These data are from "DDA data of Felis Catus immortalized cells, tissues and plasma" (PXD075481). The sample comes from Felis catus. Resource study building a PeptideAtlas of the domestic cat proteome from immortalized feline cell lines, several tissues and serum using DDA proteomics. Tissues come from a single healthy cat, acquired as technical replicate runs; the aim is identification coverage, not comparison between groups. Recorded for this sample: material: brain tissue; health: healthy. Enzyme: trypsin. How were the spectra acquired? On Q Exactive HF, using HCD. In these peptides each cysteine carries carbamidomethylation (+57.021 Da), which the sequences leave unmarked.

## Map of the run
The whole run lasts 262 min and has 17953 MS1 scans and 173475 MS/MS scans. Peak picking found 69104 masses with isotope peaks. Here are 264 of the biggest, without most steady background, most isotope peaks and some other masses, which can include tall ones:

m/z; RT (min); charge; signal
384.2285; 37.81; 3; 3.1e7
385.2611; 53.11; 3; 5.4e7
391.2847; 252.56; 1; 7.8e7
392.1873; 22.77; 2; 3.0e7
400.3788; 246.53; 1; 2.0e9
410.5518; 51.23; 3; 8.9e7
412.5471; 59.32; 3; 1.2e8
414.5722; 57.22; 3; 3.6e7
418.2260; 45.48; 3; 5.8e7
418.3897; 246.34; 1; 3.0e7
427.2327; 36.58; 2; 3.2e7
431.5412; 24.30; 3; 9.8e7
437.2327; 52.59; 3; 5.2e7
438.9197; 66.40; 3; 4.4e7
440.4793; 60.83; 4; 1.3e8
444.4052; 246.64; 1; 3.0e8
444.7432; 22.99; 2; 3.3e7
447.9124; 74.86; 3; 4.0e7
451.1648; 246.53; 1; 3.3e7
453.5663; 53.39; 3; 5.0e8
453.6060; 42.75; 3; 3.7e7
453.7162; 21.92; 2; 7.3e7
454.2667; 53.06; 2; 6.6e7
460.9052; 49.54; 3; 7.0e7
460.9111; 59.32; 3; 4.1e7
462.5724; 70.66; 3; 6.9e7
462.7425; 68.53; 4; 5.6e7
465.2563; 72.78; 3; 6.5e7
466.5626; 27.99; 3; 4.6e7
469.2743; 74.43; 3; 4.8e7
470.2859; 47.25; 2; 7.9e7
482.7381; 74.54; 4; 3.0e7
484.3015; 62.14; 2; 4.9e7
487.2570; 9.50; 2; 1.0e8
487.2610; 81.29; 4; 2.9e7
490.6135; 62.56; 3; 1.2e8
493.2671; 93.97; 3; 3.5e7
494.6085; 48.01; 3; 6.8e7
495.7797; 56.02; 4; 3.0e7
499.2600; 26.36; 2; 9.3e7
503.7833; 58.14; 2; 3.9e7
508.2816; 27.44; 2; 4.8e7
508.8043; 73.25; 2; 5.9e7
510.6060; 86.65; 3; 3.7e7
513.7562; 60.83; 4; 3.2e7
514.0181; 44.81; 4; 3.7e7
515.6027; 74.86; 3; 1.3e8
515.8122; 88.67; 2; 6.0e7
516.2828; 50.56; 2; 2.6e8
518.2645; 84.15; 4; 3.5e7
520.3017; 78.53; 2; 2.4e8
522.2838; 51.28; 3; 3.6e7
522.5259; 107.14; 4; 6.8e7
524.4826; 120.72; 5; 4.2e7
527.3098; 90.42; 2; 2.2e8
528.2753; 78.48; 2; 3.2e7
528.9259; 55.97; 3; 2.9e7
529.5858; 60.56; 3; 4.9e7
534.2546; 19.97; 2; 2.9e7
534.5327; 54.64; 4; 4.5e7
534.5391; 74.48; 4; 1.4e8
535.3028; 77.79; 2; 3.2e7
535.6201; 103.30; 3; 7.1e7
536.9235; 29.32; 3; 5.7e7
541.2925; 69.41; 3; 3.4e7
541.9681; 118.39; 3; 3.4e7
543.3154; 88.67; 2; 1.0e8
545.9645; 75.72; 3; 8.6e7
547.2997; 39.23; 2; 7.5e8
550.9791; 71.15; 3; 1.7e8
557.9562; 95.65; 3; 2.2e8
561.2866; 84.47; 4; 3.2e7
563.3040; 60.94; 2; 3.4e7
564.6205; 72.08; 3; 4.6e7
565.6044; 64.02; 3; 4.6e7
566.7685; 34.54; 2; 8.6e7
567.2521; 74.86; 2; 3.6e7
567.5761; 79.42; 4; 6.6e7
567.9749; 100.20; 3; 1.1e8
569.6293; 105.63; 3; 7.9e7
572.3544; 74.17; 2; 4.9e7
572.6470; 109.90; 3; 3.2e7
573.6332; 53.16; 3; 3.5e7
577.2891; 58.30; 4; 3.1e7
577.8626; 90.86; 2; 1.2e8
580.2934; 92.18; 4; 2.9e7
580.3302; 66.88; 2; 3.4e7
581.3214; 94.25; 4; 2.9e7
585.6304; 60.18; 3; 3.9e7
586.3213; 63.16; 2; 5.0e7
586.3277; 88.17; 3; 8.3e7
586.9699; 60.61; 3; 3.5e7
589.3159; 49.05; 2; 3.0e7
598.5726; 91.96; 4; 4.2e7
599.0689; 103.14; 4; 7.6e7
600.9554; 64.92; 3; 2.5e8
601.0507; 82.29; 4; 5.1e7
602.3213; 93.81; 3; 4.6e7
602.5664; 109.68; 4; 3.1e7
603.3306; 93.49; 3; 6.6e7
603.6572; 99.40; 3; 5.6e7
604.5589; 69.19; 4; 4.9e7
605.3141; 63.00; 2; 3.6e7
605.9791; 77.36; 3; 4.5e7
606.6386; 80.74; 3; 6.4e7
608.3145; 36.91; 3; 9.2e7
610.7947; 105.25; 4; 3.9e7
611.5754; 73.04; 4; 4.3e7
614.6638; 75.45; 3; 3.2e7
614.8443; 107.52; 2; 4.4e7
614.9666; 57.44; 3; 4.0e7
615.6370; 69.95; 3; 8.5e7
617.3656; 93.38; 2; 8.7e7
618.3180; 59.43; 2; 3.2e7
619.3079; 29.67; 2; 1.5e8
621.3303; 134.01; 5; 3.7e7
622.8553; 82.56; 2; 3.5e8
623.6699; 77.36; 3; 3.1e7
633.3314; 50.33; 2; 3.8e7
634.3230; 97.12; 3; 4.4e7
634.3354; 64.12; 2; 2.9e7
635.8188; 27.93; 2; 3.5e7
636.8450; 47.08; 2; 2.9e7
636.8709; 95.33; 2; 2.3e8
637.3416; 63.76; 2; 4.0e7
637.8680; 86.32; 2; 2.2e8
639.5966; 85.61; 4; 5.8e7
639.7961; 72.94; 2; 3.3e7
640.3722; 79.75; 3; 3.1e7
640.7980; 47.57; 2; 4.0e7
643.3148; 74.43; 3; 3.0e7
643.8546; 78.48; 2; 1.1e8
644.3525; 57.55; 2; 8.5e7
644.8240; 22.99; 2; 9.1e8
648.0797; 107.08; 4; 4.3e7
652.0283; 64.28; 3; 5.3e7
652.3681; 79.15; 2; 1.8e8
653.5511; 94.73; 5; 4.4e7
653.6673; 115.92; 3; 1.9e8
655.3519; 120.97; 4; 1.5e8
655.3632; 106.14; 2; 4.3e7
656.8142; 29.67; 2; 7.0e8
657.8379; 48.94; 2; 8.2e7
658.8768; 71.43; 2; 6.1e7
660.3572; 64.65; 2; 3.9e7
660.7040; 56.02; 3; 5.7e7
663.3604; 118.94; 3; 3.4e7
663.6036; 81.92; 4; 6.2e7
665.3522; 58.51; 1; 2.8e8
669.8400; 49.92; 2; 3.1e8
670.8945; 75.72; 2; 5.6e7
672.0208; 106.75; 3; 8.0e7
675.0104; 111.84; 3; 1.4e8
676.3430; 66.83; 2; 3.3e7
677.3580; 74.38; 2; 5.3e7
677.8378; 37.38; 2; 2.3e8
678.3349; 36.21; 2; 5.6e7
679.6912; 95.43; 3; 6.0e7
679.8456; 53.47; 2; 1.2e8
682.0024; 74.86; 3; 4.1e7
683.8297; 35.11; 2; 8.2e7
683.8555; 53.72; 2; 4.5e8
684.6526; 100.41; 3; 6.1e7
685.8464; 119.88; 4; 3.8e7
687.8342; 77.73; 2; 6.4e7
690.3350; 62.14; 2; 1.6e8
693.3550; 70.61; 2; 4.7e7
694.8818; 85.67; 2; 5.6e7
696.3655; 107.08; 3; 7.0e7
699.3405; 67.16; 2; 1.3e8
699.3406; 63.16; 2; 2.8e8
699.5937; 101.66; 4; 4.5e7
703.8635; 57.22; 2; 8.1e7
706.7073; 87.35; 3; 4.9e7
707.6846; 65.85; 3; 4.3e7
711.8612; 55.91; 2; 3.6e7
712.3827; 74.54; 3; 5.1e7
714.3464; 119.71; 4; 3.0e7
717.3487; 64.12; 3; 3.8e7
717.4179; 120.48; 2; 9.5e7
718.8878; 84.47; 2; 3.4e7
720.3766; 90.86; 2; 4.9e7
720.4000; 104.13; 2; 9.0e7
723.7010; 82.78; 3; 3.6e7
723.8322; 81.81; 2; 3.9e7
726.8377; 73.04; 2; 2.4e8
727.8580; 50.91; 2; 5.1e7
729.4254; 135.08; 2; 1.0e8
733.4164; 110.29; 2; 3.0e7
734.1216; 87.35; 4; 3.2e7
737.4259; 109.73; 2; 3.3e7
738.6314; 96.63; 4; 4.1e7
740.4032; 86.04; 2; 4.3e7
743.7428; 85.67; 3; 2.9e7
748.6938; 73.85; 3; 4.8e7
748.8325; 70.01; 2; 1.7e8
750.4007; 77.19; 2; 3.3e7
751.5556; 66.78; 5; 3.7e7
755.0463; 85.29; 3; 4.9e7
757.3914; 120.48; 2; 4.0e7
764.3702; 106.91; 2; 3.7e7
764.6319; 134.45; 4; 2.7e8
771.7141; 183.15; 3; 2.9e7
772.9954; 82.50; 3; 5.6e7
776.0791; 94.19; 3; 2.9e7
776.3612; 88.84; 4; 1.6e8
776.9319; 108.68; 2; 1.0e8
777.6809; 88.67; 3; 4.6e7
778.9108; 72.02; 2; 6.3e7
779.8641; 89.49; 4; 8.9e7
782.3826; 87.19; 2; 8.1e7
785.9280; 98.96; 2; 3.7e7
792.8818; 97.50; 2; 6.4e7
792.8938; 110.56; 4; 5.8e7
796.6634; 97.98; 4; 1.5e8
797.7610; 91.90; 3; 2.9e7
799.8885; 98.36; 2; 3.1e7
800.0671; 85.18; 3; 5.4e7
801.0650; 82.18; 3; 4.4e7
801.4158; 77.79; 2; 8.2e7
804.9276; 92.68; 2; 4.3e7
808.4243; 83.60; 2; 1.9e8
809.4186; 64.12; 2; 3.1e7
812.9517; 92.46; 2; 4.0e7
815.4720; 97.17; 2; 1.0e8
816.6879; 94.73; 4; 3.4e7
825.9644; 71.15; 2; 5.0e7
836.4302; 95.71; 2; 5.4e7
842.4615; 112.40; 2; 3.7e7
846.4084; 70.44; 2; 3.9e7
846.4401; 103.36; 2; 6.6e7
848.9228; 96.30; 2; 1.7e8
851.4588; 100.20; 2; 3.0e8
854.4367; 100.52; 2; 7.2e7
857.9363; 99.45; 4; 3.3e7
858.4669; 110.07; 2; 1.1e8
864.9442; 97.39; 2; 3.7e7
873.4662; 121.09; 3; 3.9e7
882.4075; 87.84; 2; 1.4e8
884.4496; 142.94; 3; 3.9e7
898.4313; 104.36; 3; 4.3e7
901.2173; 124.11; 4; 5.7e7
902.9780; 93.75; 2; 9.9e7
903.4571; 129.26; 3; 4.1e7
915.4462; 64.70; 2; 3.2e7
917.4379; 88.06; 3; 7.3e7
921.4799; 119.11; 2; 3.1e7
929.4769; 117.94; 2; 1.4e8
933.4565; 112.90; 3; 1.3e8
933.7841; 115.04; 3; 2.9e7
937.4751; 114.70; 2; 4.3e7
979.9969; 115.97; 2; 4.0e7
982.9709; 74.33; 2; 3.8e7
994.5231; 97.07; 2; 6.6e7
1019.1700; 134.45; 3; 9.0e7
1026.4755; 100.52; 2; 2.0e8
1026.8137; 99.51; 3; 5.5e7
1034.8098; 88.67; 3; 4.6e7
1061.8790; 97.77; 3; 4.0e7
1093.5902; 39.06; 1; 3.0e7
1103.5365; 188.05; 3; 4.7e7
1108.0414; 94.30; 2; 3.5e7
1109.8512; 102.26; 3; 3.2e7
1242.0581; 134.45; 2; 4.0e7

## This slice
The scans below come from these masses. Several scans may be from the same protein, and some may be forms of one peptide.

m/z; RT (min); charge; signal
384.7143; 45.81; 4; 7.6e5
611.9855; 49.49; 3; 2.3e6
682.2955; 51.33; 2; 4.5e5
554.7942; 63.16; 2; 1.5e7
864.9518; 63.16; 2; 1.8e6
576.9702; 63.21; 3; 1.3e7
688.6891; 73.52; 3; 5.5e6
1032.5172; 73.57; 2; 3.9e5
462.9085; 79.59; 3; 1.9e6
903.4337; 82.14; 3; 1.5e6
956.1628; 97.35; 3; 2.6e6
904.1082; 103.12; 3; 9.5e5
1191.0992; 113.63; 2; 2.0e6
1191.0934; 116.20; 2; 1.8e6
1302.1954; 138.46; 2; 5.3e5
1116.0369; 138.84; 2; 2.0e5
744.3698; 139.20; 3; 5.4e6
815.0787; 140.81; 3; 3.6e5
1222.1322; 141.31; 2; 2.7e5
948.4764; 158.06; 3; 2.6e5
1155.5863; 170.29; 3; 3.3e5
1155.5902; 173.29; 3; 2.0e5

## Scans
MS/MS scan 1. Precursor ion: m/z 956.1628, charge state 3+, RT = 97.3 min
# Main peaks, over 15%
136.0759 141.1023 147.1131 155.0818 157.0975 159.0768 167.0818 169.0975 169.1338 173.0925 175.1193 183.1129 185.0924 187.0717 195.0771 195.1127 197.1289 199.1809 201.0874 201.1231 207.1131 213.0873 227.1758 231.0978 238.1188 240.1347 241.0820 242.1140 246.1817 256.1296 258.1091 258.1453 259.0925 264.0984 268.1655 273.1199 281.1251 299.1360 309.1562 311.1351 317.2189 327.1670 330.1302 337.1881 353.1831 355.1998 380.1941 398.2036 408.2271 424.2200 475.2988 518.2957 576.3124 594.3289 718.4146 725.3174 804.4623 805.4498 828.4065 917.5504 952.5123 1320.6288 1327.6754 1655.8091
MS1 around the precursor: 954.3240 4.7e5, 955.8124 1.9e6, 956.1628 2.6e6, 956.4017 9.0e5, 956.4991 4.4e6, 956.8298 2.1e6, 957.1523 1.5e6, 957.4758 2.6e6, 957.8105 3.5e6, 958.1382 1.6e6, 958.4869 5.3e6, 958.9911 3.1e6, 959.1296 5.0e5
Peaks accounted for: 175.1193 = y1 | 475.2988 = y4 | 804.4623 = y7 | 917.5504 = y8 | 1320.6288 = y22(2+) | 227.1758 = b2 | 199.1809 = a2 | 136.0759 = immonium Y
Proposed sequence: LILNYSPRDEEEEMTEISLEATKR
P(correct): 0.60
Lower-ranked matches: none
Source protein: Tenascin R (TNR, A0ABI7WG18), if the peptide is right

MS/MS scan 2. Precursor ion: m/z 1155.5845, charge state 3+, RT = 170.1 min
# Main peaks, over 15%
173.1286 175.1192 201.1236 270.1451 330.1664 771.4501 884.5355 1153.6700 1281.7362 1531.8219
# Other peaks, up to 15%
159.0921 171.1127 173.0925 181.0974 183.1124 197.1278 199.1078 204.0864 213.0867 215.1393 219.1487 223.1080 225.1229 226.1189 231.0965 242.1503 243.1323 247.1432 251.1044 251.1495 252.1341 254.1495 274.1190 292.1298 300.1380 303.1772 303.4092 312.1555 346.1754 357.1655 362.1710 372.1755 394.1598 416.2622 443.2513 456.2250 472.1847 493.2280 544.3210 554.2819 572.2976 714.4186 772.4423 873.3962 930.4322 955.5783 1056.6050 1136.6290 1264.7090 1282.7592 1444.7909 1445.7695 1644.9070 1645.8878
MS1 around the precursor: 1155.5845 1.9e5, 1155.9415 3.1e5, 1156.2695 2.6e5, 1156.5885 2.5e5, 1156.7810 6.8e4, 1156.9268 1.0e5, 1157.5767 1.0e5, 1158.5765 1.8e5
Peaks accounted for: 175.1192 = y1 | 303.1772 = y2 | 416.2622 = y3 | 544.3210 = y4 | 714.4186 = y6 | 771.4501 = y7 | 884.5355 = y8 | 955.5783 = y9 | 1056.6050 = y10 | 1153.6700 = y11 | 1281.7362 = y12 | 1444.7909 = y13 | 1531.8219 = y14 | 1644.9070 = y15 | 201.1236 = b2 | 330.1664 = b3 | 443.2513 = b4 | 572.2976 = b5 | 873.3962 = b7 | 930.4322 = b8 | 1136.6290 = y11-NH3 | 1264.7090 = y12-NH3 | 183.1124 = b2-H2O | 312.1555 = b3-H2O | 554.2819 = b5-H2O | 173.1286 = a2 | 171.1127 = internal-AV | 173.0925 = internal-TA | 181.0974 = internal-PT-H2O | 199.1078 = internal-PT | 213.0867 = internal-TE-H2O | 215.1393 = internal-IE-CO | 223.1080 = internal-SY-CO | 225.1229 = internal-IE-H2O | 226.1189 = internal-QP | 231.0965 = internal-TE | 242.1503 = internal-LQ | 243.1323 = internal-IE | 251.1044 = internal-SY | 252.1341 = internal-PTA-H2O | 270.1451 = internal-PTA | 292.1298 = internal-YQ | 300.1380 = internal-PMA | 372.1755 = internal-ELE | 394.1598 = internal-TEY | 493.2280 = internal-VTEY | 159.0921 = immonium W
Proposed sequence: SIELEWDGPMAVTEYVISYQPTALGGLQLQR
P(correct): 0.99
Lower-ranked matches: none
Source protein: Tenascin R (TNR, A0ABI7WG18)

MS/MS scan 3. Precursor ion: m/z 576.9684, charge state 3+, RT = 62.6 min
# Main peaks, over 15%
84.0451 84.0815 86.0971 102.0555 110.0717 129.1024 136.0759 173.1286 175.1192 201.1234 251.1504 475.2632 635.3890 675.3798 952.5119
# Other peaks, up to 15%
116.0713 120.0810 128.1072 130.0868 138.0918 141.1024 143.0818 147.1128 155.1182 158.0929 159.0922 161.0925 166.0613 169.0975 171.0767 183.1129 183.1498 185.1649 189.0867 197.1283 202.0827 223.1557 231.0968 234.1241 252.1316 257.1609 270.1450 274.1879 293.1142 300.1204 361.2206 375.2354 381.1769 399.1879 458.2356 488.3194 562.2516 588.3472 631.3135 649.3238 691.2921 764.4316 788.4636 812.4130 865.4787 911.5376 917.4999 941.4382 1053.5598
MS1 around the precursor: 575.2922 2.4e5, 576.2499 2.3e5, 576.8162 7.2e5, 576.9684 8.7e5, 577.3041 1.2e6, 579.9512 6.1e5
Peaks accounted for: 175.1192 = y1 | 274.1879 = y2 | 361.2206 = y3 | 475.2632 = y4 | 588.3472 = y5 | 675.3798 = y6 | 788.4636 = y7 | 917.4999 = y8 | 251.1504 = b2 | 941.4382 = b8 | 158.0929 = y1-NH3 | 257.1609 = y2-NH3 | 458.2356 = y4-NH3 | 223.1557 = a2 | 141.1024 = internal-PA-CO | 169.0975 = internal-PA | 202.0827 = internal-NS | 231.0968 = internal-TE | 270.1450 = internal-PAT | 293.1142 = internal-EY | 399.1879 = internal-PATE | 562.2516 = internal-PATEY | 691.2921 = internal-PATEYE | 84.0451 = immonium E-H2O | 86.0971 = immonium L/I | 102.0555 = immonium E | 110.0717 = immonium H | 136.0759 = immonium Y
Proposed sequence: LHPATEYEISLNSVR
P(correct): 0.99
Lower-ranked matches: none
Source protein: Tenascin R (TNR, A0ABI7WG18)
Probably co-isolated: VTSTEFISLR, 2+, precursor 576.82. Ions: 201.1234 = b2 | 375.2354 = y3 | 488.3194 = y4 | 635.3890 = y5 | 764.4316 = y6 | 865.4787 = y7 | 952.5119 = y8 | 1053.5598 = y9

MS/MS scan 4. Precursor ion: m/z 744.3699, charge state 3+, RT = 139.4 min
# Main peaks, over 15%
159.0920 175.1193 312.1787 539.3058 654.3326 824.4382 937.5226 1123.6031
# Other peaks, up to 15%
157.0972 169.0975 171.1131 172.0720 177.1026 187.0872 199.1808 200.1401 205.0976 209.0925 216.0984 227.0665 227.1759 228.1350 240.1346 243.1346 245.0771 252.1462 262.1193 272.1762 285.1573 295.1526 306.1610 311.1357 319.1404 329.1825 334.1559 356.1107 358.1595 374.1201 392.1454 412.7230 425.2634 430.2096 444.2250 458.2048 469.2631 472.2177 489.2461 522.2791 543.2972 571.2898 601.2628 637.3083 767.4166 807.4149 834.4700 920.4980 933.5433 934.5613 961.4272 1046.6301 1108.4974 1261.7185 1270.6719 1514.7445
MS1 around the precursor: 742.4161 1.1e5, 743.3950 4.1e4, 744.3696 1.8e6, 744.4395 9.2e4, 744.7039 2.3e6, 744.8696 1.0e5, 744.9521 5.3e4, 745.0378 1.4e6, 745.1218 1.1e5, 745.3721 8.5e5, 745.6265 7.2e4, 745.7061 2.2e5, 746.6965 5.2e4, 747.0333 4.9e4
Peaks accounted for: 175.1193 = y1 | 312.1787 = y2 | 425.2634 = y3 | 539.3058 = y4 | 654.3326 = y5 | 767.4166 = y6 | 824.4382 = y7 | 412.7230 = y7(2+) | 937.5226 = y8 | 469.2631 = y8(2+) | 1123.6031 = y9 | 1270.6719 = y10 | 1514.7445 = y12 | 157.0972 = b2 | 961.4272 = b9 | 1108.4974 = b10 | 295.1526 = y2-NH3 | 522.2791 = y4-NH3 | 637.3083 = y5-NH3 | 807.4149 = y7-NH3 | 920.4980 = y8-NH3 | 458.2048 = b5-NH3 | 571.2898 = b6-NH3 | 171.1131 = internal-LG | 172.0720 = internal-GN | 177.1026 = internal-GF-CO | 200.1401 = internal-NL-CO | 205.0976 = internal-GF | 227.0665 = internal-ED-H2O | 228.1350 = internal-NL | 243.1346 = internal-LE | 245.0771 = internal-ED | 262.1193 = internal-GFG | 285.1573 = internal-GNL | 306.1610 = internal-FW-CO | 319.1404 = internal-FGN | 334.1559 = internal-FW | 356.1107 = internal-EDE-H2O | 358.1595 = internal-LED | 374.1201 = internal-EDE | 392.1454 = internal-DEF | 159.0920 = immonium W
Proposed sequence: VGFGNLEDEFWLGLDNIHR
P(correct): 0.99
Lower-ranked matches: none
Source protein: Tenascin R (TNR, A0ABI7WG18)

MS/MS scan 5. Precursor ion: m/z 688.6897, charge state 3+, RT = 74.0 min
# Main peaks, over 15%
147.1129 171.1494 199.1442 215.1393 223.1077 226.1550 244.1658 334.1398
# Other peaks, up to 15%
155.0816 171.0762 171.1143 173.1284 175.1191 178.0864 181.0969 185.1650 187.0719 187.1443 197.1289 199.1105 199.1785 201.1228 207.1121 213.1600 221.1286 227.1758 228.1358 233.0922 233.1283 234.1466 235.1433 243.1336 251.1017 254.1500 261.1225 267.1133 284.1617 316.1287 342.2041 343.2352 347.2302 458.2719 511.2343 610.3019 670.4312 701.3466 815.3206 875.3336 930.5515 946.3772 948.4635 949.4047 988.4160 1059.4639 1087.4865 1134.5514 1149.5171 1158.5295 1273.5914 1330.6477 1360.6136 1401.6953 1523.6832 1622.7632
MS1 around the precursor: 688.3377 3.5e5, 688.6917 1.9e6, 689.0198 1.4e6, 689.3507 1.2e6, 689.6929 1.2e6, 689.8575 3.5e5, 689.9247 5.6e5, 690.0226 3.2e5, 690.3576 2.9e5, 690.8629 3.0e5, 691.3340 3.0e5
Peaks accounted for: 147.1129 = y1 | 244.1658 = y2 | 343.2352 = y3 | 1330.6477 = y11 | 1401.6953 = y12 | 701.3466 = y12(2+) | 199.1442 = b2 | 226.1550 = y2-H2O | 171.1494 = a2 | 511.2343 = internal-HEML
Proposed sequence: VVYSTLAGEQYHEMLVPK
P(correct): 0.90
Lower-ranked matches: none
Source protein: Tenascin R (TNR, A0ABI7WG18)

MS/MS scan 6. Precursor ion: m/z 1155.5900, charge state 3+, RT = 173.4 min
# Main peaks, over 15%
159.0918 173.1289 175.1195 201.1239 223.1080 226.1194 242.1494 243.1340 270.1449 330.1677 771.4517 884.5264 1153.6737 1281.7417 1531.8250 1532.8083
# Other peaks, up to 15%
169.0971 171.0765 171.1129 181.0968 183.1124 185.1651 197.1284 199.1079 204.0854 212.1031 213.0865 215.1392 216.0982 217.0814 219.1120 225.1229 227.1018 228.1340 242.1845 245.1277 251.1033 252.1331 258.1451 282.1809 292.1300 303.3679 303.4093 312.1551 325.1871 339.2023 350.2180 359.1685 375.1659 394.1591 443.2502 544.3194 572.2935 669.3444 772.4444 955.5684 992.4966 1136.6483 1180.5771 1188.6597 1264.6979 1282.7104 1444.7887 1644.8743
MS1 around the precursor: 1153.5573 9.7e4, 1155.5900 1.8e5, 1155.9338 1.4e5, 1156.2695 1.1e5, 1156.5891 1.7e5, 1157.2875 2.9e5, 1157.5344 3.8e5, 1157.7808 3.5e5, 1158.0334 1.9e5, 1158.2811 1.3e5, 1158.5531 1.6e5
The same precursor as scan 2, but 3 min later. Shared peaks include scan 2's y4, y7, y8, y9, y11, y12, y13 and y14.
Peaks accounted for: 175.1195 = y1 | 544.3194 = y4 | 771.4517 = y7 | 884.5264 = y8 | 955.5684 = y9 | 1153.6737 = y11 | 1281.7417 = y12 | 1444.7887 = y13 | 1531.8250 = y14 | 201.1239 = b2 | 330.1677 = b3 | 443.2502 = b4 | 572.2935 = b5 | 1136.6483 = y11-NH3 | 1264.6979 = y12-NH3 | 183.1124 = b2-H2O | 312.1551 = b3-H2O | 173.1289 = a2 | 171.1129 = internal-AV | 181.0968 = internal-PT-H2O | 199.1079 = internal-PT | 215.1392 = internal-IE-CO | 223.1080 = internal-SY-CO | 225.1229 = internal-IE-H2O | 226.1194 = internal-QP | 228.1340 = internal-LGG | 242.1494 = internal-LQ | 243.1340 = internal-IE | 251.1033 = internal-SY | 252.1331 = internal-PTA-H2O | 270.1449 = internal-PTA | 292.1300 = internal-YQ | 394.1591 = internal-TEY | 159.0918 = immonium W
Proposed sequence: SIELEWDGPMAVTEYVISYQPTALGGLQLQR
P(correct): 0.90
Lower-ranked matches: none
Source protein: Tenascin R (TNR, A0ABI7WG18)

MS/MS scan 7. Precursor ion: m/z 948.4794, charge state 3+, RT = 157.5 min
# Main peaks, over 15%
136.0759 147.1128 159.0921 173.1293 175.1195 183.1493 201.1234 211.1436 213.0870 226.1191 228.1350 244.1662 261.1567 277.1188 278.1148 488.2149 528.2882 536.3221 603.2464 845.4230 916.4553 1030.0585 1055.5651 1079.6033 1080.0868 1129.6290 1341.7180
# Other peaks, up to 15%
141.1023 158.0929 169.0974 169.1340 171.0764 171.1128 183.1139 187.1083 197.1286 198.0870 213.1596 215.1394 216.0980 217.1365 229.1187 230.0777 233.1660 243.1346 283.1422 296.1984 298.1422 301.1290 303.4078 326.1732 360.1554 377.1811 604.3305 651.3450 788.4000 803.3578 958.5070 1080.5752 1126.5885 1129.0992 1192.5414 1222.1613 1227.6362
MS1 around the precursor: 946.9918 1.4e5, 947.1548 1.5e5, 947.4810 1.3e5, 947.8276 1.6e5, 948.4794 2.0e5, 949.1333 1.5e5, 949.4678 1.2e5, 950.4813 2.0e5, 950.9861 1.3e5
Peaks accounted for: 175.1195 = y1 | 536.3221 = y4 | 651.3450 = y5 | 788.4000 = y6 | 845.4230 = y7 | 958.5070 = y8 | 1055.5651 = y9 | 528.2882 = y9(2+) | 1126.5885 = y10 | 1227.6362 = y11 | 211.1436 = b2 | 326.1732 = b3 | 803.3578 = b7 | 916.4553 = b8 | 1192.5414 = b10 | 158.0929 = y1-NH3 | 183.1493 = a2 | 141.1023 = internal-AP-CO | 169.0974 = internal-AP | 171.1128 = internal-LG | 173.1293 = internal-SI-CO | 183.1139 = internal-SI-H2O | 197.1286 = internal-LT-H2O | 198.0870 = internal-NT-H2O | 201.1234 = internal-SI | 213.0870 = internal-PD | 215.1394 = internal-LT | 216.0980 = internal-NT | 229.1187 = internal-DL | 277.1188 = internal-FE | 360.1554 = internal-PDF | 488.2149 = internal-PDFQ | 136.0759 = immonium Y
Proposed sequence: LPDFQDSIFEYFNTAPLGHDLTFR
P(correct): 0.90
Lower-ranked matches: none
Source protein: non-specific serine/threonine protein kinase (CDC42BPB, A0ABI7X6C2)

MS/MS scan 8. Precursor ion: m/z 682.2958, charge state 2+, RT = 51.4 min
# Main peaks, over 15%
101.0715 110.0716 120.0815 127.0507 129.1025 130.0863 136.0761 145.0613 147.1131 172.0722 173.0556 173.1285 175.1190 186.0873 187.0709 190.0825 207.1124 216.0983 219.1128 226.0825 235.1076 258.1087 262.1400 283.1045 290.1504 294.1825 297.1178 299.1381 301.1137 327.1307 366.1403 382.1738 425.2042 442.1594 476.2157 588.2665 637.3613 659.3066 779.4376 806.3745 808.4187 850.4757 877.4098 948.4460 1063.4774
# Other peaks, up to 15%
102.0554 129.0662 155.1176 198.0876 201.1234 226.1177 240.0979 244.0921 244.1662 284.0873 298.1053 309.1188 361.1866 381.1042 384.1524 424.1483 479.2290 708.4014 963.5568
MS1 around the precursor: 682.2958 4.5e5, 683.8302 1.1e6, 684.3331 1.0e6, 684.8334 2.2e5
Peaks accounted for: 147.1131 = y1 | 262.1400 = y2 | 425.2042 = y3 | 588.2665 = y4 | 659.3066 = y5 | 806.3745 = y6 | 877.4098 = y7 | 948.4460 = y8 | 1063.4774 = y9 | 173.0556 = b2 | 301.1137 = b3 | 129.1025 = y1-H2O | 130.0863 = y1-NH3 | 283.1045 = b3-H2O | 284.0873 = b3-NH3 | 145.0613 = a2 | 186.0873 = internal-GQ | 187.0709 = internal-DA | 207.1124 = internal-AY-CO | 216.0983 = internal-QD-CO | 219.1128 = internal-AF | 235.1076 = internal-AY | 244.0921 = internal-QD | 258.1087 = internal-DAA | 290.1504 = internal-AAF | 361.1866 = internal-AAFA | 382.1738 = internal-FAY | 442.1594 = internal-YYD | 101.0715 = immonium Q | 120.0815 = immonium F | 136.0761 = immonium Y
Proposed sequence: DGQDAAFAYYDK
P(correct): 0.99
Lower-ranked matches: none
Source protein: Tenascin R (TNR, A0ABI7WG18)

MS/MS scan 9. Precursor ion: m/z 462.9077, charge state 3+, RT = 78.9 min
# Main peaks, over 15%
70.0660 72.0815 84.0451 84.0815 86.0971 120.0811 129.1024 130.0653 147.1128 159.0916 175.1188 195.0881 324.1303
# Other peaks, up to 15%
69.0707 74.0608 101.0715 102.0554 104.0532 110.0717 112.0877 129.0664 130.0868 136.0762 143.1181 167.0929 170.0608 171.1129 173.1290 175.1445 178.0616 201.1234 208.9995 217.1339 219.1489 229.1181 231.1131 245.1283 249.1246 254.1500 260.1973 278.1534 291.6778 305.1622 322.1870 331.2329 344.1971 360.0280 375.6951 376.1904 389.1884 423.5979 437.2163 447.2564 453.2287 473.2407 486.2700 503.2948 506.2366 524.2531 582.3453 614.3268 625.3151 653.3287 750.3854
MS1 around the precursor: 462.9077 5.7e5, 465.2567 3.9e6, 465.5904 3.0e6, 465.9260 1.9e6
Peaks accounted for: 147.1128 = y1 | 74.0608 = y1(2+) | 278.1534 = y2 | 653.3287 = y5 | 750.3854 = y6 | 375.6951 = y6(2+) | 195.0881 = b2 | 324.1303 = b3 | 437.2163 = b4 | 524.2531 = b5 | 129.1024 = y1-H2O | 130.0868 = y1-NH3 | 389.1884 = y3-H2O | 506.2366 = b5-H2O | 167.0929 = a2 | 173.1290 = internal-LS-CO | 201.1234 = internal-LS | 217.1339 = internal-PF-CO | 229.1181 = internal-VE | 245.1283 = internal-PF | 344.1971 = internal-PFV | 473.2407 = internal-PFVE | 70.0660 = immonium P | 72.0815 = immonium V | 84.0451 = immonium E-H2O | 84.0815 = immonium K-NH3 | 86.0971 = immonium L/I | 102.0554 = immonium E | 104.0532 = immonium M | 110.0717 = immonium H | 120.0811 = immonium F
Proposed sequence: GHELSIPFVEMK
P(correct): 0.99
Lower-ranked matches: none
Source protein: Tenascin R (TNR, A0ABI7WG18)

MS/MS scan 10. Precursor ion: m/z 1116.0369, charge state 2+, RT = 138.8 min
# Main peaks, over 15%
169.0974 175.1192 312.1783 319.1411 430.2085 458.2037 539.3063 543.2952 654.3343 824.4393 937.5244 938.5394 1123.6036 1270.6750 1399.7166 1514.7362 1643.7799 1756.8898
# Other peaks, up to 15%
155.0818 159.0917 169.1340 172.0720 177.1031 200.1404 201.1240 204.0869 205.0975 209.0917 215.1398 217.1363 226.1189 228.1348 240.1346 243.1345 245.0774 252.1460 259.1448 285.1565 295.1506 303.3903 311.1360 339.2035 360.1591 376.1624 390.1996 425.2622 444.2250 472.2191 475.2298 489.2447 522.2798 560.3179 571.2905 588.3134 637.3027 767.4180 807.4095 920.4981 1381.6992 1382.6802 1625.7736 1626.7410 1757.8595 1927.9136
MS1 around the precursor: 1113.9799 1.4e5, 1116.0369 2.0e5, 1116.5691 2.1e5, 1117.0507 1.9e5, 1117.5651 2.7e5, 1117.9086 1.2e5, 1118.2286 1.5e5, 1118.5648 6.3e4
The same neutral mass as scan 4, in a different charge state. The peaks in common include that scan's y4, y5, y6, y7, y8, y9, y10 and y12.
Peaks accounted for: 175.1192 = y1 | 312.1783 = y2 | 425.2622 = y3 | 539.3063 = y4 | 654.3343 = y5 | 767.4180 = y6 | 824.4393 = y7 | 937.5244 = y8 | 1123.6036 = y9 | 1270.6750 = y10 | 1399.7166 = y11 | 1514.7362 = y12 | 1643.7799 = y13 | 475.2298 = b5 | 588.3134 = b6 | 295.1506 = y2-NH3 | 522.2798 = y4-NH3 | 637.3027 = y5-NH3 | 807.4095 = y7-NH3 | 920.4981 = y8-NH3 | 1381.6992 = y11-H2O | 1382.6802 = y11-NH3 | 1625.7736 = y13-H2O | 458.2037 = b5-NH3 | 571.2905 = b6-NH3 | 560.3179 = a6 | 172.0720 = internal-GN | 177.1031 = internal-GF-CO | 200.1404 = internal-NL-CO | 205.0975 = internal-GF | 215.1398 = internal-LE-CO | 228.1348 = internal-NL | 243.1345 = internal-LE | 245.0774 = internal-ED | 285.1565 = internal-GNL | 319.1411 = internal-FGN | 376.1624 = internal-GFGN | 159.0917 = immonium W
Proposed sequence: VGFGNLEDEFWLGLDNIHR
P(correct): 0.99
Lower-ranked matches: none
Source protein: Tenascin R (TNR, A0ABI7WG18)

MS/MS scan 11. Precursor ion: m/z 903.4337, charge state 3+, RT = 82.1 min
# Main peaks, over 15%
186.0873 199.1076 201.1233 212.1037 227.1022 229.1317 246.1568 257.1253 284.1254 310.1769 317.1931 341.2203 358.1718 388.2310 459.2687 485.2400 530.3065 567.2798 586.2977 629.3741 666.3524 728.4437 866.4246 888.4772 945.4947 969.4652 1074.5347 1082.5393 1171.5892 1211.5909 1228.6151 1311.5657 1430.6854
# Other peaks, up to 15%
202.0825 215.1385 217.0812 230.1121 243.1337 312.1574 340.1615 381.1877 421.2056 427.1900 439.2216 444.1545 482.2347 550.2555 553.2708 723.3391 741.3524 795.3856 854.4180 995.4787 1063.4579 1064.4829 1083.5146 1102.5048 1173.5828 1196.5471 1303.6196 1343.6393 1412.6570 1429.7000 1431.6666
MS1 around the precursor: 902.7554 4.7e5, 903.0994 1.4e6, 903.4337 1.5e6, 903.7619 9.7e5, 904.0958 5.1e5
Peaks accounted for: 310.1769 = y2 | 439.2216 = y3 | 567.2798 = y4 | 666.3524 = y5 | 795.3856 = y6 | 866.4246 = y7 | 995.4787 = y8 | 1196.5471 = y10 | 1311.5657 = y11 | 381.1877 = b4 | 482.2347 = b5 | 553.2708 = b6 | 741.3524 = b8 | 969.4652 = b10 | 485.2400 = b10(2+) | 1082.5393 = b11 | 1211.5909 = b12 | 421.2056 = y3-H2O | 550.2555 = y4-NH3 | 1064.4829 = y9-H2O | 723.3391 = b8-H2O
Proposed sequence: VGSHTATSLDLEWDNSEAEVQEYK
P(correct): 0.90
Lower-ranked matches: none
Source protein: Tenascin R (TNR, A0ABI7WG18)
Probably co-isolated: GAGATSSTDSLDTLSNGPEGCVVAAAAAR, 3+, precursor 902.77. Ions: 186.0873 = b3 | 246.1568 = y2 | 257.1253 = b4 | 317.1931 = y3 | 358.1718 = b5 | 388.2310 = y4 | 459.2687 = y5 | 530.3065 = y6 | 629.3741 = y7 | 728.4437 = y8 | 888.4772 = y9 | 945.4947 = y10 | 1063.4579 = b12 | 1074.5347 = y11 | 1171.5892 = y12 | 1228.6151 = y13

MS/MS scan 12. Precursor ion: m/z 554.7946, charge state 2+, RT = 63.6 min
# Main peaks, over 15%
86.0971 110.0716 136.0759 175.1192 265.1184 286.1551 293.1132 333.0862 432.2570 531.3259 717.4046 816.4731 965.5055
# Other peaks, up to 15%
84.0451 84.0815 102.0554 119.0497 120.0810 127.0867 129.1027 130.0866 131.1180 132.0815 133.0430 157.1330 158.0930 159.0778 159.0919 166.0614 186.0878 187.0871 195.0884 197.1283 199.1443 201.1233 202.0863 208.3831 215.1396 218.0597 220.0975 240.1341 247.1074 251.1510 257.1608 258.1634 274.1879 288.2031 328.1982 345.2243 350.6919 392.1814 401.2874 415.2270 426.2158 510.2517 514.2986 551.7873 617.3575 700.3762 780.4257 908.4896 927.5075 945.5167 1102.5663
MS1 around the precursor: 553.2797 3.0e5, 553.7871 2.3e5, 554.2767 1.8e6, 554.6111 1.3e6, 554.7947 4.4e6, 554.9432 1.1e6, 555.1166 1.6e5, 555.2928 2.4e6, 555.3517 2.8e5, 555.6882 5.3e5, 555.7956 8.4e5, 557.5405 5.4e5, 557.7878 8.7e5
Peaks accounted for: 175.1192 = y1 | 274.1879 = y2 | 345.2243 = y3 | 432.2570 = y4 | 531.3259 = y5 | 717.4046 = y6 | 816.4731 = y7 | 945.5167 = y8 | 293.1132 = b2 | 392.1814 = b3 | 158.0930 = y1-NH3 | 257.1608 = y2-NH3 | 328.1982 = y3-NH3 | 415.2270 = y4-NH3 | 514.2986 = y5-NH3 | 700.3762 = y6-NH3 | 350.6919 = y6-NH3(2+) | 927.5075 = y8-H2O | 265.1184 = a2 | 159.0778 = internal-SA | 286.1551 = internal-VW | 84.0451 = immonium E-H2O | 102.0554 = immonium E | 136.0759 = immonium Y | 159.0919 = immonium W
Proposed sequence: YEVWVSAVR
P(correct): 0.99
Lower-ranked matches: none
Source protein: Tenascin R (TNR, A0ABI7WG18)

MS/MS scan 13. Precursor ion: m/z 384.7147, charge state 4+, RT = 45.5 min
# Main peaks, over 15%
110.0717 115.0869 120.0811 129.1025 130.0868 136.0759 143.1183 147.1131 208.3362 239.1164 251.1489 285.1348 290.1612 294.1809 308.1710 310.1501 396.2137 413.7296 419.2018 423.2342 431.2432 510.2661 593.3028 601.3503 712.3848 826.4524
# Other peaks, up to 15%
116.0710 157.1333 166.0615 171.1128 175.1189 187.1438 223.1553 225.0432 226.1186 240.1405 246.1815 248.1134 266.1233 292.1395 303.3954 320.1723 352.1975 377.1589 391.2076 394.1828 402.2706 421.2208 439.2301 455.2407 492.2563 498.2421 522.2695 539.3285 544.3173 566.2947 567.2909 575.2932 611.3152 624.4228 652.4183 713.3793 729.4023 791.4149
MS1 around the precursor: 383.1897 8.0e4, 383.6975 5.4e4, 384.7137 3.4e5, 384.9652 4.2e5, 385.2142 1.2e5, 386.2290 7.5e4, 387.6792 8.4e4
Peaks accounted for: 147.1131 = y1 | 294.1809 = y2 | 431.2432 = y3 | 544.3173 = y4 | 601.3503 = y5 | 729.4023 = y6 | 826.4524 = y7 | 413.7296 = y7(2+) | 171.1128 = b2 | 129.1025 = y1-H2O | 130.0868 = y1-NH3 | 712.3848 = y6-NH3 | 391.2076 = b4-H2O | 143.1183 = a2 | 292.1395 = internal-ATH-H2O | 308.1710 = internal-GLH | 310.1501 = internal-ATH | 352.1975 = internal-THL | 423.2342 = internal-ATHL | 439.2301 = internal-THLS | 455.2407 = internal-GLHF | 110.0717 = immonium H | 120.0811 = immonium F
Proposed sequence: VATHLSTPQGLHFK
P(correct): 0.99
Lower-ranked matches: none
Source protein: Tenascin R (TNR, A0ABI7WG18)

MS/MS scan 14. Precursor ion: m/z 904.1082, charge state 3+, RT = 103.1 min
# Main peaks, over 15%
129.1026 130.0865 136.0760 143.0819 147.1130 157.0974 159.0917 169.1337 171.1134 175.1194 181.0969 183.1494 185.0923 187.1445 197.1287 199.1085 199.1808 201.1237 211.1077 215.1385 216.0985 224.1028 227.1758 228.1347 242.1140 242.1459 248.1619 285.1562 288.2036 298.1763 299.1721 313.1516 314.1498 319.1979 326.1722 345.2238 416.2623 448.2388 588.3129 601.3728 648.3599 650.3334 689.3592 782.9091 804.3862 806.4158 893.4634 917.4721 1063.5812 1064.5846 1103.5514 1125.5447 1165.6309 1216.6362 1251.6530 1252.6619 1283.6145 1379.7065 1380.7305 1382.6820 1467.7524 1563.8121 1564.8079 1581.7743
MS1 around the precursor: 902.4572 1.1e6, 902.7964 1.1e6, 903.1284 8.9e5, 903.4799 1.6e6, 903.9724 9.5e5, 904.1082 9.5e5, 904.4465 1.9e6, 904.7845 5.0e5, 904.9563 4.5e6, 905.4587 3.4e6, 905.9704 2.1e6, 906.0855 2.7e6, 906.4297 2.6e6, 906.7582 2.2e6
Peaks accounted for: 147.1130 = y1 | 248.1619 = y2 | 319.1979 = y3 | 448.2388 = y4 | 648.3599 = y6 | 227.1758 = b2 | 129.1026 = y1-H2O | 130.0865 = y1-NH3 | 199.1808 = a2 | 136.0760 = immonium Y
Proposed sequence: LILNYSPRDEEEEMTEISLEATK
P(correct): 0.90
Lower-ranked matches: none
Source protein: Tenascin R (TNR, A0ABI7WG18)
Probably co-isolated: VQAMYIWIDGTGEGLR, 2+, precursor 904.96. Ions: 175.1194 = y1 | 228.1347 = b2 | 288.2036 = y2 | 299.1721 = b3 | 345.2238 = y3 | 689.3592 = y7 | 804.3862 = y8 | 917.4721 = y9 | 1103.5514 = y10 | 1216.6362 = y11 | 1379.7065 = y12 | 1581.7743 = y14

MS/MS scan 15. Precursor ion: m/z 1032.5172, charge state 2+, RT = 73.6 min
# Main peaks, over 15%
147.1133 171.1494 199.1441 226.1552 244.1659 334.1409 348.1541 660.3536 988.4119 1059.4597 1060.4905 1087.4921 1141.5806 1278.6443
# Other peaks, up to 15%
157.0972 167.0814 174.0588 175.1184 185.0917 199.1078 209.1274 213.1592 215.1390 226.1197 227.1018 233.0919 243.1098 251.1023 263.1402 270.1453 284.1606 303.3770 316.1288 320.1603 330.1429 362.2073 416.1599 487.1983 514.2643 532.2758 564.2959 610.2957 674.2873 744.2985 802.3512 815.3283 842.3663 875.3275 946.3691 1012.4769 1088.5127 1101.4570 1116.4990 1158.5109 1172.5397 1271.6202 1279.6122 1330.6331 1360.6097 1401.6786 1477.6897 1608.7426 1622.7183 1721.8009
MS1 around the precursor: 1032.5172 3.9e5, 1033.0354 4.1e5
The same neutral mass as scan 5, at another charge and at about the same time. Recurring here: scan 5's b2, y1, y2, y11 and y12.
Peaks accounted for: 147.1133 = y1 | 244.1659 = y2 | 1330.6331 = y11 | 1401.6786 = y12 | 199.1441 = b2 | 362.2073 = b3 | 1477.6897 = b13 | 1608.7426 = b14 | 1721.8009 = b15 | 226.1552 = y2-H2O | 532.2758 = b5-H2O | 171.1494 = a2
Proposed sequence: VVYSTLAGEQYHEMLVPK
P(correct): 0.99
Lower-ranked matches: none
Source protein: Tenascin R (TNR, A0ABI7WG18)

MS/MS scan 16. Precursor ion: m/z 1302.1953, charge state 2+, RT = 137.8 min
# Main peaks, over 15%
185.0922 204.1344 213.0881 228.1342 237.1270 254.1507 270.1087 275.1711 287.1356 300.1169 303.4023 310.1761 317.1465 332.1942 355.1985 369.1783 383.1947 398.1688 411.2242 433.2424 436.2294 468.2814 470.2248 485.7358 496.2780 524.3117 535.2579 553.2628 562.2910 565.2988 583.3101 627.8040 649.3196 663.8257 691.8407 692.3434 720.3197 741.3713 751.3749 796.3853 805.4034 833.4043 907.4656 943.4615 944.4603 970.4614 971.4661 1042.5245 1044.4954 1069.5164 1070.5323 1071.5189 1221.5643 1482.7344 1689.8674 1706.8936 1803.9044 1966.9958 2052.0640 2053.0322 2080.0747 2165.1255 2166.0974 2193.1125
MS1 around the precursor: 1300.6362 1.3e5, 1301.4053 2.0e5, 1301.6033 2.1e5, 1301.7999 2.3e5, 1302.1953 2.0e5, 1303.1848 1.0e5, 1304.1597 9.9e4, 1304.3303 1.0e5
Peaks accounted for: 310.1761 = y2 | 411.2242 = y3 | 524.3117 = y4 | 1706.8936 = y14 | 270.1087 = b3 | 383.1947 = b4 | 496.2780 = b5 | 583.3101 = b6 | 1689.8674 = b15 | 1803.9044 = b16 | 1966.9958 = b17 | 2080.0747 = b18 | 2193.1125 = b19 | 565.2988 = b6-H2O | 751.3749 = b7-H2O | 355.1985 = a4 | 468.2814 = a5 | 2052.0640 = a18
Proposed sequence: [Gln->pyro-Glu]-QSALISWQPPRAEIENYILTYK
P(correct): 0.99
Lower-ranked matches: none
Source protein: Tenascin R (TNR, A0ABI7WG18)

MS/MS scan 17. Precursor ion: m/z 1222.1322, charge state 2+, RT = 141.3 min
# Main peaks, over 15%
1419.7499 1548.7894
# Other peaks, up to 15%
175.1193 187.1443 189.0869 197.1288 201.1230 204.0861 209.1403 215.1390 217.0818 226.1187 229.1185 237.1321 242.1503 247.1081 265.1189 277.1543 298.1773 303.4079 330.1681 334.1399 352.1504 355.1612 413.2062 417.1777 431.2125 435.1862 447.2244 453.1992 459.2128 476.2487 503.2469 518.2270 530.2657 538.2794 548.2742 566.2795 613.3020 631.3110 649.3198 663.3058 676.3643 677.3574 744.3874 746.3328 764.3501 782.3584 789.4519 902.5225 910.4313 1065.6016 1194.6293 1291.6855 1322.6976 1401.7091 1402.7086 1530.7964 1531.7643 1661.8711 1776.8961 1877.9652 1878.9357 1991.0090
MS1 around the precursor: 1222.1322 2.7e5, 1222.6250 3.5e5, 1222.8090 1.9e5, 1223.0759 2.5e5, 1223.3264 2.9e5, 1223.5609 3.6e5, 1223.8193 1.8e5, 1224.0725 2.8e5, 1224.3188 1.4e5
Peaks accounted for: 175.1193 = y1 | 476.2487 = y4 | 676.3643 = y6 | 789.4519 = y7 | 902.5225 = y8 | 1065.6016 = y9 | 1194.6293 = y10 | 1322.6976 = y12 | 1419.7499 = y13 | 1548.7894 = y14 | 1661.8711 = y15 | 1776.8961 = y16 | 1877.9652 = y17 | 1991.0090 = y18 | 189.0869 = b2 | 352.1504 = b3 | 453.1992 = b4 | 566.2795 = b5 | 782.3584 = b7 | 459.2128 = y4-NH3 | 1402.7086 = y13-NH3 | 1530.7964 = y14-H2O | 1531.7643 = y14-NH3 | 334.1399 = b3-H2O | 435.1862 = b4-H2O | 548.2742 = b5-H2O | 649.3198 = b6-H2O | 764.3501 = b7-H2O | 187.1443 = internal-TL-CO | 197.1288 = internal-TL-H2O | 201.1230 = internal-IS | 215.1390 = internal-TL | 217.0818 = internal-TD | 226.1187 = internal-PGA | 229.1185 = internal-DL | 247.1081 = internal-YT-H2O | 265.1189 = internal-YT | 277.1543 = internal-YI | 330.1681 = internal-LTD | 355.1612 = internal-EPGA | 431.2125 = internal-TLTD | 518.2270 = internal-PGAEY | 631.3110 = internal-PGAEYI
Proposed sequence: TSYTLTDLEPGAEYIISITAER
P(correct): 0.99
Lower-ranked matches: none
Source protein: Tenascin R (TNR, A0ABI7WG18)

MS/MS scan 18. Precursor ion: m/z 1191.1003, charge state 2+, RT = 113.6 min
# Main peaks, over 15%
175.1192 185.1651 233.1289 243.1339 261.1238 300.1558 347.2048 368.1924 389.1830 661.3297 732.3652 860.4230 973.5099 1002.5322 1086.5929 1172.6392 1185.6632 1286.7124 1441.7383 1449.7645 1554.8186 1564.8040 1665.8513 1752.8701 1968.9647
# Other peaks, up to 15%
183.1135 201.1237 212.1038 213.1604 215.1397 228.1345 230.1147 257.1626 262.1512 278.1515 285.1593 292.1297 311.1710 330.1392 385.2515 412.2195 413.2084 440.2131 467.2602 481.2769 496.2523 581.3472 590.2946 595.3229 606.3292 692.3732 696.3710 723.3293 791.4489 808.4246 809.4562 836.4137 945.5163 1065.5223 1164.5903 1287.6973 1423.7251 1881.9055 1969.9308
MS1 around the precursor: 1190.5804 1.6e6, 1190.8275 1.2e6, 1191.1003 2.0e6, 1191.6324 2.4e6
Peaks accounted for: 175.1192 = y1 | 347.2048 = y3 | 590.2946 = y5 | 661.3297 = y6 | 732.3652 = y7 | 860.4230 = y8 | 973.5099 = y9 | 1086.5929 = y10 | 1185.6632 = y11 | 1286.7124 = y12 | 1449.7645 = y13 | 1564.8040 = y14 | 1665.8513 = y15 | 1752.8701 = y16 | 1881.9055 = y17 | 1968.9647 = y18 | 243.1339 = b2 | 300.1558 = b3 | 215.1397 = a2
Proposed sequence: LEGLSESTDYTVLLQAAQDTAR
P(correct): 0.99
Lower-ranked matches: none
Source protein: Tenascin R (TNR, A0ABI7WG18)

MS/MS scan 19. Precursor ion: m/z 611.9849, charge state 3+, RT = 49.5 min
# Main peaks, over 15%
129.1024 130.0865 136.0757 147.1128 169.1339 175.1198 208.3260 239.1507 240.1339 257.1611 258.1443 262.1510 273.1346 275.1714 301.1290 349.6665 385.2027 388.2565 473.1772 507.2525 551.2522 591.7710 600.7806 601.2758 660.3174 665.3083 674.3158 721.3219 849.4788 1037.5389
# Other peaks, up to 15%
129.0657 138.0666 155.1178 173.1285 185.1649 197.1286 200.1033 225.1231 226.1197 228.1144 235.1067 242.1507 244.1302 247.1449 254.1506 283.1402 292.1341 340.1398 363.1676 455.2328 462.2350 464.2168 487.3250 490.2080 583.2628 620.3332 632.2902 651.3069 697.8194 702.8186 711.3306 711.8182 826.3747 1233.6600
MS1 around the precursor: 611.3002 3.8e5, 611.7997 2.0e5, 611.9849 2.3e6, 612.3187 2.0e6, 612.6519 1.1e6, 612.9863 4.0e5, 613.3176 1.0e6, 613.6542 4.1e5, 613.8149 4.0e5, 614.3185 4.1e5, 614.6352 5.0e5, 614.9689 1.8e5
Peaks accounted for: 147.1128 = y1 | 275.1714 = y2 | 388.2565 = y3 | 487.3250 = y4 | 849.4788 = y8 | 1037.5389 = y10 | 1233.6600 = y12 | 301.1290 = b2 | 473.1772 = b4 | 601.2758 = b5 | 349.6665 = b6(2+) | 600.7806 = b12(2+) | 674.3158 = b13(2+) | 129.1024 = y1-H2O | 130.0865 = y1-NH3 | 257.1611 = y2-H2O | 258.1443 = y2-NH3 | 340.1398 = b3-H2O | 583.2628 = b5-H2O | 292.1341 = b5-H2O(2+) | 591.7710 = b12-H2O(2+) | 665.3083 = b13-H2O(2+) | 273.1346 = a2 | 169.1339 = internal-PV-CO | 197.1286 = internal-PV | 242.1507 = internal-IQ | 244.1302 = internal-DK | 247.1449 = internal-FV | 254.1506 = internal-PVG | 363.1676 = internal-GGTF | 464.2168 = internal-YGDK | 136.0757 = immonium Y
Proposed sequence: HYGDKPVGMGGTFVIQK
P(correct): 0.99
Lower-ranked matches: none
Source protein: Chromosome 11 open reading frame 54 (CD1H11orf54, A0ABI7XIT2)

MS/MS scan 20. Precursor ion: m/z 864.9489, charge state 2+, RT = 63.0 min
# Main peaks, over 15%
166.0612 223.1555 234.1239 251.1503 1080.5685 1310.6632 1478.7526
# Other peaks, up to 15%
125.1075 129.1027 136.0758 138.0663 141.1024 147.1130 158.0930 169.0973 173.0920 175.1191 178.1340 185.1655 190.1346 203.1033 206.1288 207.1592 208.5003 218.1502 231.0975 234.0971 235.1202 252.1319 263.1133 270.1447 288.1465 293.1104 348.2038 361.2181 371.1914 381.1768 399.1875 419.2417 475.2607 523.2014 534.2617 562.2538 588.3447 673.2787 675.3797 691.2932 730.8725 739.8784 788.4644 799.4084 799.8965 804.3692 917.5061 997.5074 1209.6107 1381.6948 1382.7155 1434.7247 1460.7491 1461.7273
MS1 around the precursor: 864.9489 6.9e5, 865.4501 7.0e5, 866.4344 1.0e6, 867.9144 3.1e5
The same neutral mass as scan 3, at another charge and at about the same time. The peaks in common include that scan's b2, y1, y3, y4, y5, y6, y7 and y8.
Peaks accounted for: 175.1191 = y1 | 361.2181 = y3 | 475.2607 = y4 | 588.3447 = y5 | 675.3797 = y6 | 788.4644 = y7 | 917.5061 = y8 | 1080.5685 = y9 | 1209.6107 = y10 | 1310.6632 = y11 | 1381.6948 = y12 | 1478.7526 = y13 | 739.8784 = y13(2+) | 251.1503 = b2 | 348.2038 = b3 | 419.2417 = b4 | 158.0930 = y1-NH3 | 1460.7491 = y13-H2O | 1461.7273 = y13-NH3 | 730.8725 = y13-H2O(2+) | 799.4084 = y14-H2O(2+) | 799.8965 = y14-NH3(2+) | 223.1555 = a2 | 141.1024 = internal-PA-CO | 169.0973 = internal-PA | 173.0920 = internal-AT | 203.1033 = internal-TE-CO | 231.0975 = internal-TE | 235.1202 = internal-HP | 270.1447 = internal-PAT | 399.1875 = internal-PATE | 523.2014 = internal-TEYE | 562.2538 = internal-PATEY | 691.2932 = internal-PATEYE | 136.0758 = immonium Y
Proposed sequence: LHPATEYEISLNSVR
P(correct): 0.99
Lower-ranked matches: none
Source protein: Tenascin R (TNR, A0ABI7WG18)

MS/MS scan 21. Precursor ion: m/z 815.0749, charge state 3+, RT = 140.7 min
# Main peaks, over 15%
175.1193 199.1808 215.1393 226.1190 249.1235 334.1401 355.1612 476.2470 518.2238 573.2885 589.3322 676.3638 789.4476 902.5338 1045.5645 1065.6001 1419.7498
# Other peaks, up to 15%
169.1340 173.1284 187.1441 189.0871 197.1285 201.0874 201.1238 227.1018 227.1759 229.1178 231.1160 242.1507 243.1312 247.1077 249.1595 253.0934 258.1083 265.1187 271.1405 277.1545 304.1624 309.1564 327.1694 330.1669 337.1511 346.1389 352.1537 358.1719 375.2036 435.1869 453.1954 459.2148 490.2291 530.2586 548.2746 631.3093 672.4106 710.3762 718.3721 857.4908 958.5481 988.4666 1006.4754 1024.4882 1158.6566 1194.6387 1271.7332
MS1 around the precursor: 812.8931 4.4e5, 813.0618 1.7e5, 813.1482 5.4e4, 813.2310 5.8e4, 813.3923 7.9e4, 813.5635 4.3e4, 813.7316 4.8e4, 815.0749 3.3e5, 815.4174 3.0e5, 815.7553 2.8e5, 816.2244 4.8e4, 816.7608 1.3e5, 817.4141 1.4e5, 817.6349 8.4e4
Same neutral mass as scan 17, in a different charge state. Shared peaks include scan 17's y1, y4, y6, y7, y8, y9, y10 and y13.
Peaks accounted for: 175.1193 = y1 | 304.1624 = y2 | 375.2036 = y3 | 476.2470 = y4 | 589.3322 = y5 | 676.3638 = y6 | 789.4476 = y7 | 902.5338 = y8 | 1065.6001 = y9 | 1194.6387 = y10 | 1419.7498 = y13 | 710.3762 = y13(2+) | 189.0871 = b2 | 352.1537 = b3 | 453.1954 = b4 | 1024.4882 = b9 | 358.1719 = y3-NH3 | 334.1401 = b3-H2O | 435.1869 = b4-H2O | 548.2746 = b5-H2O | 1006.4754 = b9-H2O | 173.1284 = internal-IS-CO | 187.1441 = internal-TL-CO | 197.1285 = internal-TL-H2O | 199.1808 = internal-II-CO | 201.0874 = internal-AE | 201.1238 = internal-IS | 215.1393 = internal-TL | 226.1190 = internal-PGA | 227.1018 = internal-EP | 227.1759 = internal-II | 229.1178 = internal-DL | 247.1077 = internal-YT-H2O | 249.1595 = internal-YI-CO | 258.1083 = internal-GAE | 265.1187 = internal-YT | 277.1545 = internal-YI | 330.1669 = internal-LTD | 355.1612 = internal-EPGA | 518.2238 = internal-PGAEY | 631.3093 = internal-PGAEYI
Proposed sequence: TSYTLTDLEPGAEYIISITAER
P(correct): 0.99
Lower-ranked matches: none
Source protein: Tenascin R (TNR, A0ABI7WG18)

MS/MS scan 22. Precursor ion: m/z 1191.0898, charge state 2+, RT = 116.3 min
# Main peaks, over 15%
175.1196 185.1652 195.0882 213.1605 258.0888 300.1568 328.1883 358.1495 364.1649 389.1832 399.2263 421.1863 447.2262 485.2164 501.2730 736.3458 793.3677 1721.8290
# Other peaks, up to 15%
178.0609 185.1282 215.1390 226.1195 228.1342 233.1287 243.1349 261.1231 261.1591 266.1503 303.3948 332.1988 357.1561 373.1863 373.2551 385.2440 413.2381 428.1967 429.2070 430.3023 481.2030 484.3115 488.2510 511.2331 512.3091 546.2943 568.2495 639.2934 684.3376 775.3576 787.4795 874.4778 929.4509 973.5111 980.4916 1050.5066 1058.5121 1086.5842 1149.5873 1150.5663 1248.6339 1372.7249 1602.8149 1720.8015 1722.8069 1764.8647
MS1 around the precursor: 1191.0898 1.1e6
The same precursor as scan 18, but 3 min later. Shared peaks include scan 18's b2, b3, y1 and y9.
Peaks accounted for: 175.1196 = y1 | 973.5111 = y9 | 243.1349 = b2 | 300.1568 = b3 | 413.2381 = b4 | 215.1390 = a2 | 385.2440 = a4
Proposed sequence: LEGLSESTDYTVLLQAAQDTAR
P(correct): 0.80
Lower-ranked matches: none
Source protein: Tenascin R (TNR, A0ABI7WG18), if the peptide is right

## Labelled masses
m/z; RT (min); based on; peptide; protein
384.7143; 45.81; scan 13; VATHLSTPQGLHFK; TNR
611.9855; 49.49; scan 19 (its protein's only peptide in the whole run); HYGDKPVGMGGTFVIQK; CD1H11orf54 (rests on one peptide)
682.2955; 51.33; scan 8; DGQDAAFAYYDK; TNR
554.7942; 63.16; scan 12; YEVWVSAVR; TNR
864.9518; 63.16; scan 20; LHPATEYEISLNSVR; TNR
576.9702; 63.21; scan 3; LHPATEYEISLNSVR; TNR
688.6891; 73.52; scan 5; VVYSTLAGEQYHEMLVPK; TNR
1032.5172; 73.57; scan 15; VVYSTLAGEQYHEMLVPK; TNR
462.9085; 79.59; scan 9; GHELSIPFVEMK; TNR
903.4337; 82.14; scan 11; VGSHTATSLDLEWDNSEAEVQEYK; TNR
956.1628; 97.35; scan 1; LILNYSPRDEEEEMTEISLEATKR (uncertain); TNR, if the peptide is right
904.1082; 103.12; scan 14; LILNYSPRDEEEEMTEISLEATK; TNR
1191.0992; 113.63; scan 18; LEGLSESTDYTVLLQAAQDTAR; TNR
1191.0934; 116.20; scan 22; LEGLSESTDYTVLLQAAQDTAR (uncertain); TNR, if the peptide is right
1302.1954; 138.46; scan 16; [Gln->pyro-Glu]-QSALISWQPPRAEIENYILTYK; TNR
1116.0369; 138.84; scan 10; VGFGNLEDEFWLGLDNIHR; TNR
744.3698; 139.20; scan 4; VGFGNLEDEFWLGLDNIHR; TNR
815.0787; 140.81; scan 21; TSYTLTDLEPGAEYIISITAER; TNR
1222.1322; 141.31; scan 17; TSYTLTDLEPGAEYIISITAER; TNR
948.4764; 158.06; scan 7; LPDFQDSIFEYFNTAPLGHDLTFR; CDC42BPB
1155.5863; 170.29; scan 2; SIELEWDGPMAVTEYVISYQPTALGGLQLQR; TNR
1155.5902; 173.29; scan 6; SIELEWDGPMAVTEYVISYQPTALGGLQLQR; TNR

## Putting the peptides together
- Scans 2, 3, 4, 5, 6, 8, 9, 10, 11, 12, 13, 14, 15, 16, 17, 18, 20 and 21: 13 peptides of Tenascin R (TNR, A0ABI7WG18). These scans cover residues 341-371, 411-424, 570-578, 602-643, 737-758, 804-826, 923-937, 1055-1076, 1096-1117, 1199-1217, 1232-1243 and 1328-1339 of its 1358 residues. Scans 1 and 22 may belong here too.